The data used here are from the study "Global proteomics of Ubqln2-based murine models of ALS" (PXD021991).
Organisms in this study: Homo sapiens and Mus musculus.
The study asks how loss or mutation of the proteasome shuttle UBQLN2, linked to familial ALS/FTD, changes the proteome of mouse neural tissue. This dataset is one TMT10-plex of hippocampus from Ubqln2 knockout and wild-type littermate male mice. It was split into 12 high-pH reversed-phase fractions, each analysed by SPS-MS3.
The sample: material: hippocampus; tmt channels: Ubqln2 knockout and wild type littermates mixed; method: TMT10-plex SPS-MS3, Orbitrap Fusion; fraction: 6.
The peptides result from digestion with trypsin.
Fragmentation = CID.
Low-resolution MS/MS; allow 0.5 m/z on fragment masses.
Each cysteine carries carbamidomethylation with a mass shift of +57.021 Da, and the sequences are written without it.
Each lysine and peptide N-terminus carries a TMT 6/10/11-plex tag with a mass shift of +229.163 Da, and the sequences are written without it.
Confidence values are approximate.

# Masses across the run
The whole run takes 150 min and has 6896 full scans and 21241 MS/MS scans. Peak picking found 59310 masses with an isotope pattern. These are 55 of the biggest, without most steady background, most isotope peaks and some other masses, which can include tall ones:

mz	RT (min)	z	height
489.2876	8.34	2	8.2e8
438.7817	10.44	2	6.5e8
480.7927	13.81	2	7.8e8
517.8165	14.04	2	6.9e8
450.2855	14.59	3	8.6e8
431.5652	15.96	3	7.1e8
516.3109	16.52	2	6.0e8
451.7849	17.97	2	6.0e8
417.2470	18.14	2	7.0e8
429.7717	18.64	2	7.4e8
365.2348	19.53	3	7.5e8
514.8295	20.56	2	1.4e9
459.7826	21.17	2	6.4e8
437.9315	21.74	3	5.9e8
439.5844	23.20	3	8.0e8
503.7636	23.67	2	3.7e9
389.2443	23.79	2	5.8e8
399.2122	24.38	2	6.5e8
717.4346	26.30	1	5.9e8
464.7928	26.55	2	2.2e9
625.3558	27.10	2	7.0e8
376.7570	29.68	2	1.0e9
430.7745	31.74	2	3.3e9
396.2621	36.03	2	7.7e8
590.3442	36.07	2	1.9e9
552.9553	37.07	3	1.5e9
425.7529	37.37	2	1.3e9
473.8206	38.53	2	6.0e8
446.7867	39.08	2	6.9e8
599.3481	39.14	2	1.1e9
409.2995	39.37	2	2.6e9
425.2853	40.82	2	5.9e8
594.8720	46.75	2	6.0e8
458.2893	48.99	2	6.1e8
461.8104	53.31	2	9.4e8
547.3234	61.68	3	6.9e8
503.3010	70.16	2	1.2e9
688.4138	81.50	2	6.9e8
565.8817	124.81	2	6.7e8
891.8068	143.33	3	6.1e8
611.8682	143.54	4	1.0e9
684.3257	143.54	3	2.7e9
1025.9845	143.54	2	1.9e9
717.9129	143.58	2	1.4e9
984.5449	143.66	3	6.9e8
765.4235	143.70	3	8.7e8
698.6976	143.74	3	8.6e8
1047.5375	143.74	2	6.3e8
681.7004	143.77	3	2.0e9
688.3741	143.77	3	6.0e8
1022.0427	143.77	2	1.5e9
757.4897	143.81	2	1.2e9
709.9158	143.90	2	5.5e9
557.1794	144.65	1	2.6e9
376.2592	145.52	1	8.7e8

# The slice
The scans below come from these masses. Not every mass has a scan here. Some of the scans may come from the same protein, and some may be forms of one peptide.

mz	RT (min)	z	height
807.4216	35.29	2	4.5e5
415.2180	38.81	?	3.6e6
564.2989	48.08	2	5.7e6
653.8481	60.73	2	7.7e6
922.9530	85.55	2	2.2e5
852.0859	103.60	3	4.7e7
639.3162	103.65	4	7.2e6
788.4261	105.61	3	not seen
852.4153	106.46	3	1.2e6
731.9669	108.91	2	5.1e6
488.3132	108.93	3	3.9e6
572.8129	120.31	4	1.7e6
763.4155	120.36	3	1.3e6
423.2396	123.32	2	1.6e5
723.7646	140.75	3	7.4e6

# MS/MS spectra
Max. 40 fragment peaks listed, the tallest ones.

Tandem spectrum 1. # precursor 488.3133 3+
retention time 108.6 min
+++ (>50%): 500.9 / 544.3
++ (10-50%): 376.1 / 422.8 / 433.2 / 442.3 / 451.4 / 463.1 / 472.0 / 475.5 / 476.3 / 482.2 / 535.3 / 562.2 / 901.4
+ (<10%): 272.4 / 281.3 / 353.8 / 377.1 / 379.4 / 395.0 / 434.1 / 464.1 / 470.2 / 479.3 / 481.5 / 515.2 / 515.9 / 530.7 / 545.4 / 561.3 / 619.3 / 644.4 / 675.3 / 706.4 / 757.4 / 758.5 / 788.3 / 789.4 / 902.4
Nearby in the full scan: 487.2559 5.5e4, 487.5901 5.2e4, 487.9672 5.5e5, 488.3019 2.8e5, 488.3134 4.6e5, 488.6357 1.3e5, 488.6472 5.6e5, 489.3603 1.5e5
Peaks accounted for: y5^2 (353.8) | y1 (376.1) | y1 iso1 (377.1) | b6^2 (422.8) | b7-H2O^2 (442.3) | b7^2 (451.4) | y2 (463.1) | y2 iso1 (464.1) | precursor-H2O^3 (482.2) | b8^2 (500.9) | b9-H2O^2 (535.3) | b9^2 (544.3) | y3 (562.2) | y4 (619.3) | b4 (644.4) | y5 (706.4) | b5 (757.4) | b5 iso1 (758.5) | b7 (901.4) | b7 iso1 (902.4)
Candidates, best first:
* STLIISGVSK - 0.99

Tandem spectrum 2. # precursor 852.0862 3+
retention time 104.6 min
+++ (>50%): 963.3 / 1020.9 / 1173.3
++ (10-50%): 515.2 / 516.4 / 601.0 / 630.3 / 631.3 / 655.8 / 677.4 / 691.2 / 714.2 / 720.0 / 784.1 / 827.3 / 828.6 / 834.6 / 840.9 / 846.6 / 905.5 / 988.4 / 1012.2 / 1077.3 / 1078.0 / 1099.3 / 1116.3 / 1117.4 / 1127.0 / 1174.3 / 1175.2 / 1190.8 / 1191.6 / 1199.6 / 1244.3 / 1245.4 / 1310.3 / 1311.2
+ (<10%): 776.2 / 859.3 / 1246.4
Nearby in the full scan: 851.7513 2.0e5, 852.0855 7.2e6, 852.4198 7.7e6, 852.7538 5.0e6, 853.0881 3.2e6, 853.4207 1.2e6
Peaks accounted for: y4 (515.2) | y4 iso1 (516.4) | b3 (601.0) | y5 (630.3) | y5 iso1 (631.3) | y11^2 (655.8) | b9^2 (691.2) | b4 (714.2) | b10^2 or y12^2 (720.0) | y13^2 or b11^2 (784.1) | b5 (827.3) | y7 (859.3) | b13^2 (905.5) | b14^2 (963.3) | y8 (988.4) | b15^2 (1020.9) | b16^2 (1077.3) | y9 (1116.3) | y9 iso1 (1117.4) | y10 (1173.3) | y10 iso1 (1174.3) | b18^2 (1190.8) | b8 (1244.3) | y11 (1310.3) | y11 iso1 (1311.2)
Candidates, best first:
* EIELLCQEHGQENDDLVQR - 0.99

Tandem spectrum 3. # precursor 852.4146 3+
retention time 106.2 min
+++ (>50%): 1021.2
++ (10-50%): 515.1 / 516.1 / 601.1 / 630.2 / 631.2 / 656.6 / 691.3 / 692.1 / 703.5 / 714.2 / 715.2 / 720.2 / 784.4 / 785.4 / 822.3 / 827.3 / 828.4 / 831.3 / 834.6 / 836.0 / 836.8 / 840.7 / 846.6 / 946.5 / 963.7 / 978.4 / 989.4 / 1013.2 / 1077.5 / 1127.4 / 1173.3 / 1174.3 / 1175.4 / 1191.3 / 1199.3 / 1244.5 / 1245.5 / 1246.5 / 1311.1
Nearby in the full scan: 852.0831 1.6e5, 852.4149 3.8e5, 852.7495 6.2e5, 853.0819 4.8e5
Compared with scan 2, this peptide measures about 0.99 Da heavier. The peaks in common include scan 2's b5, b8, b9^2, b14^2, b15^2, b16^2, y4 and y5.
Peaks accounted for: y4 (515.1) | b3 (601.1) | y5 (630.2) | y11^2 (656.6) | b9^2 (691.3) | b4 (714.2) | b10^2 (720.2) | b5 (827.3) | precursor-H2O^3 (846.6) | b14^2 (963.7) | y8 (989.4) | b15^2 (1021.2) | b16^2 (1077.5) | b17^2 (1127.4) | y10 (1174.3) | y10 iso1 (1175.4) | b18^2 (1191.3) | b8 (1244.5) | b8 iso1 (1245.5)
Candidates, best first:
* EIELLCQEHGQEN(+0.98)DDLVQR - 0.85
* EIELLCQEHGQ(+0.98)ENDDLVQR - 0.10
Localization is not certain.

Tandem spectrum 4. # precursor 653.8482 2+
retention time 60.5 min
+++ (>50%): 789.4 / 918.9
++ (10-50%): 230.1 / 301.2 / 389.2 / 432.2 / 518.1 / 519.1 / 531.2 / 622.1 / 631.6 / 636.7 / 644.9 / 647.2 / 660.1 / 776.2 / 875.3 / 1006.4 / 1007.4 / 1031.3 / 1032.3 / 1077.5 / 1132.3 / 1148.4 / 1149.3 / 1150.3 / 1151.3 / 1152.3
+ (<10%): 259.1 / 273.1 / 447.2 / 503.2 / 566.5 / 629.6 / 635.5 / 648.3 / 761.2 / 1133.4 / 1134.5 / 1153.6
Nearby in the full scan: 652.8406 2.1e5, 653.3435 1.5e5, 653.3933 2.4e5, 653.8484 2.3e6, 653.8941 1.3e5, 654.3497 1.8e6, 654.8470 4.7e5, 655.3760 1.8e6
Peaks accounted for: y2-NH3 (259.1) | a1 (273.1) | b1 (301.2) | y3 (389.2) | b2 (432.2) | a3 (503.2) | y4 (518.1) | y4 iso1 (519.1) | b3 (531.2) | precursor-H2O^2 (644.9) | y5 (647.2) | y5 iso1 (648.3) | b4 (660.1) | a5 (761.2) | y6 (776.2) | b5 (789.4) | y7 (875.3) | y8 (1006.4) | y8 iso1 (1007.4) | b7 (1031.3) | b7 iso1 (1032.3) | b8 (1132.3) | b8 iso1 (1133.4)
Candidates, best first:
* AMVEEEITR - 0.99

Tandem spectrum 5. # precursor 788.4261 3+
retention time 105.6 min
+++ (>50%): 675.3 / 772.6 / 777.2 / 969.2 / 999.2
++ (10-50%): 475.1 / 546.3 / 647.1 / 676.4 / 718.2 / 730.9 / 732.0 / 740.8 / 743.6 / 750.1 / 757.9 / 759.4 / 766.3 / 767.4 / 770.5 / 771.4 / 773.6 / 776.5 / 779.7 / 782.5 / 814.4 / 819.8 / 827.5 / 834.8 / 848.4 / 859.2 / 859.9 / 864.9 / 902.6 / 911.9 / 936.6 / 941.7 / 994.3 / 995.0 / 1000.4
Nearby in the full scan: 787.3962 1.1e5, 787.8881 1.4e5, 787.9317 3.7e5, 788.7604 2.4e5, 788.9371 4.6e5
Peaks accounted for: y2 (475.1) | y4 (647.1) | y5 (718.2) | b12^2 (750.1) | precursor-H2O^3 (782.5) | b17^2 (994.3) | b7 (999.2)
Candidates, best first:
* DLQGDIQSHSTSFATAVK - 0.90

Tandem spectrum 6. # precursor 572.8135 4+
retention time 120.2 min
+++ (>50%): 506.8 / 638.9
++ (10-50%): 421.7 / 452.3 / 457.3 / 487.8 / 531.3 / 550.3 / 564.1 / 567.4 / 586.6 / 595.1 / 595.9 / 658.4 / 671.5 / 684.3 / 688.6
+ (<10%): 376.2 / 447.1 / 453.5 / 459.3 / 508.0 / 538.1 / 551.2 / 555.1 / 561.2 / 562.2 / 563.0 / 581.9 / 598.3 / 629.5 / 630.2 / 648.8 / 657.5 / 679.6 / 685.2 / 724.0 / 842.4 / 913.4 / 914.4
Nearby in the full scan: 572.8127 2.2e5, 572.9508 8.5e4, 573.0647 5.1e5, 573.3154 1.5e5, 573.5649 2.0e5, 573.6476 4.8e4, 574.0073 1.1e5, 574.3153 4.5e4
Peaks accounted for: y1 (376.2) | b6^2 (421.7) | y5^2 (452.3) | a3 (457.3) | y10^3 (459.3) | y6^2 (487.8) | b8^2 (506.8) | y7^2 (531.3) | b9^2 (550.3) | y8^2 (595.1) | b4 (598.3) | y9^2 (638.9) | b12-H2O^2 (684.3) | y10^2 (688.6) | y11^2 (724.0) | b6 (842.4) | b7 (913.4) | b7 iso1 (914.4)
Candidates, best first:
* ALALDEAVSQSAQFHDK - 0.99

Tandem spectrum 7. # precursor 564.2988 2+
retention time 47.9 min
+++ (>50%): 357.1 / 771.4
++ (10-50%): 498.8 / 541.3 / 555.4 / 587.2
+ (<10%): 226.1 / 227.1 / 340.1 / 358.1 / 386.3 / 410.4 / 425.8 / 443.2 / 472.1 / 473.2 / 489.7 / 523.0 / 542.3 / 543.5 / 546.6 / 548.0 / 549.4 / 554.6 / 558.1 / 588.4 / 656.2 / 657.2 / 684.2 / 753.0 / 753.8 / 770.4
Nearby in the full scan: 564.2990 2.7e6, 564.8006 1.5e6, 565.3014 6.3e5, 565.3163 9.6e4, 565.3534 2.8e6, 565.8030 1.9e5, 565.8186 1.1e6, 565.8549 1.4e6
Peaks accounted for: y3-NH3 (340.1) | y3 (357.1) | y3 iso1 (358.1) | b3 (473.2) | y5 (541.3) | y5 iso1 (542.3) | precursor-H2O^2 (555.4) | b4 (587.2) | b6 (771.4)
Candidates, best first:
* AN(+0.98)GNPSPQL - 0.70
* ANGN(+0.98)PSPQL - 0.30
Localization is not certain.

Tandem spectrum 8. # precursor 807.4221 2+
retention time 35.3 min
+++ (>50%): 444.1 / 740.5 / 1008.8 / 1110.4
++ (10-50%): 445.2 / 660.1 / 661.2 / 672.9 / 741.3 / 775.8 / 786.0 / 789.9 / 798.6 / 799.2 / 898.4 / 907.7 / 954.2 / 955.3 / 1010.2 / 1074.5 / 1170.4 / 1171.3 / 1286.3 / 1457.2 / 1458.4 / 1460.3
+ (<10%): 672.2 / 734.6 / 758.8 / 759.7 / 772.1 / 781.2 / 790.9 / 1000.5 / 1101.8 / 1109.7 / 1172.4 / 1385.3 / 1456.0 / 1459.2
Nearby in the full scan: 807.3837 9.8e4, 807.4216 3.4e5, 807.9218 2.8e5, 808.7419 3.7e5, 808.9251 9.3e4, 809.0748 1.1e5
Peaks accounted for: y4 or b2 (444.1) | b4 (660.1) | precursor-H2O^2 (798.6) | precursor-NH3^2 (799.2) | y10 (954.2) | y12 or b10 (1170.4)
Candidates, best first:
* VDSEGPSTAPTAPR - 0.60

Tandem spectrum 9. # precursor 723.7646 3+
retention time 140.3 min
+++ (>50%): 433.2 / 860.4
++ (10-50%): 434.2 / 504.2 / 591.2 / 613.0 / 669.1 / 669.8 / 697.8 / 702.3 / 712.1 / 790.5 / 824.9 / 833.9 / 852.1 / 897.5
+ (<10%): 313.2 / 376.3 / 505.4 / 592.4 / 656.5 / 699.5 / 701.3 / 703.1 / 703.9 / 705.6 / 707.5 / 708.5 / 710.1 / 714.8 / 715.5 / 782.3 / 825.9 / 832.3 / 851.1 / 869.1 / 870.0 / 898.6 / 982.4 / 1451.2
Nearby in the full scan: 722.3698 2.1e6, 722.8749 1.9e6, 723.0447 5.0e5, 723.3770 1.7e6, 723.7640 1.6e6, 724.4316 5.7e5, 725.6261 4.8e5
Peaks accounted for: y1 (376.3) | y2 (433.2) | y2 iso1 (434.2) | y3 (504.2) | y3 iso1 (505.4) | y4 (591.2) | b10^2 (613.0) | b11^2 (669.8) | y5-H2O (701.3) | y5-NH3 (702.3) | b14-H2O^2 or b14-NH3^2 (824.9) | y6 (832.3) | b14^2 (833.9) | b15-H2O^2 (860.4) | b15^2 or b6 (869.1) | b16^2 (897.5) | b7 (982.4)
Candidates, best first:
* LQQVNGLGQGLIQSAGK - 0.99

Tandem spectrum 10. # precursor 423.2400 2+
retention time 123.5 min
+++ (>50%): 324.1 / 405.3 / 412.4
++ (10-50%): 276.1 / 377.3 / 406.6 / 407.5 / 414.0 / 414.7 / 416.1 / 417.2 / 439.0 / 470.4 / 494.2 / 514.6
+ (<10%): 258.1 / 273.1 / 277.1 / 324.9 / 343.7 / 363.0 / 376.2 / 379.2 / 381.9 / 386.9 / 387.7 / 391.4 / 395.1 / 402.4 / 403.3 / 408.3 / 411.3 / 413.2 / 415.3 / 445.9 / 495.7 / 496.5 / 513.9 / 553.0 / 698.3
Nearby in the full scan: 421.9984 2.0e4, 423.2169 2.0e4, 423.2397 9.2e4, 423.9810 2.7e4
Peaks accounted for: nothing assigned
Candidates, best first: unassigned

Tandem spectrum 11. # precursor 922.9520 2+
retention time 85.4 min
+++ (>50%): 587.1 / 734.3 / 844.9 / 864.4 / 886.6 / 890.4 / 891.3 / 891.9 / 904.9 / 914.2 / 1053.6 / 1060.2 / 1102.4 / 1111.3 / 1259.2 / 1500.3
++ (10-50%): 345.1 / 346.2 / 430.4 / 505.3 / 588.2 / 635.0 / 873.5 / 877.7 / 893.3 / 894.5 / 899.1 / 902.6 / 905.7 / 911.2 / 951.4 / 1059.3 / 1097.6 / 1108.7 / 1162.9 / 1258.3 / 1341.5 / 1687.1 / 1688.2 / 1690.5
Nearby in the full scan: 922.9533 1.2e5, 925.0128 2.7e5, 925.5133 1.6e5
Peaks accounted for: b1 (345.1) | y2 (505.3) | b3 (587.1) | b3 iso1 (588.2) | b4 (734.3) | y5 (864.4) | precursor-H2O^2 (914.2) | y6 (951.4) | y7 (1111.3) | y8 (1258.3) | y10 (1500.3)
Candidates, best first:
* DLEFCSTEEEK - 0.99

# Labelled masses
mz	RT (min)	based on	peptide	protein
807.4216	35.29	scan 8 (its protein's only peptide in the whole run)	VDSEGPSTAPTAPR (uncertain)	Mmtag2, if the peptide is right (rests on one peptide)
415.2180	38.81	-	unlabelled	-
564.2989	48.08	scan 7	AN(+0.98)GNPSPQL (site uncertain)	C2cd2l
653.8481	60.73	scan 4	AMVEEEITR	Gak
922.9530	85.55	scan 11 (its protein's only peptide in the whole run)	DLEFCSTEEEK	Larp7 (rests on one peptide)
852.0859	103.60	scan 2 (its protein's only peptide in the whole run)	EIELLCQEHGQENDDLVQR	Mapre2 (rests on one peptide)
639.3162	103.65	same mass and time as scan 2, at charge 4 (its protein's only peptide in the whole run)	EIELLCQEHGQENDDLVQR	Mapre2 (rests on one peptide)
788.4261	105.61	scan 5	DLQGDIQSHSTSFATAVK	Macf1
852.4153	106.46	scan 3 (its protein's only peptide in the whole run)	EIELLCQEHGQEN(+0.98)DDLVQR (site uncertain)	Mapre2 (rests on one peptide)
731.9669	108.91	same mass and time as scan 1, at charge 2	STLIISGVSK	C2cd2l
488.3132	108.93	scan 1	STLIISGVSK	C2cd2l
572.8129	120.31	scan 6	ALALDEAVSQSAQFHDK	Macf1
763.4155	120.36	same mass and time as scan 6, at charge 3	ALALDEAVSQSAQFHDK	Macf1
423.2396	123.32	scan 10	unlabelled	-
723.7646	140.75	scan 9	LQQVNGLGQGLIQSAGK	Macf1

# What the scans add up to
- Scans 1 and 7: 2 peptides of Phospholipid transfer protein C2CD2L (C2cd2l, Q80X80). These scans cover residues 532-541 and 698-706 of its 706 residues.
- Scans 5, 6 and 9: 3 peptides of Microtubule-actin cross-linking factor 1, isoforms 1/2/3/4 (Macf1, Q9QXZ0). These scans cover residues 3622-3639, 5250-5266 and 5839-5855 of its 7354 residues.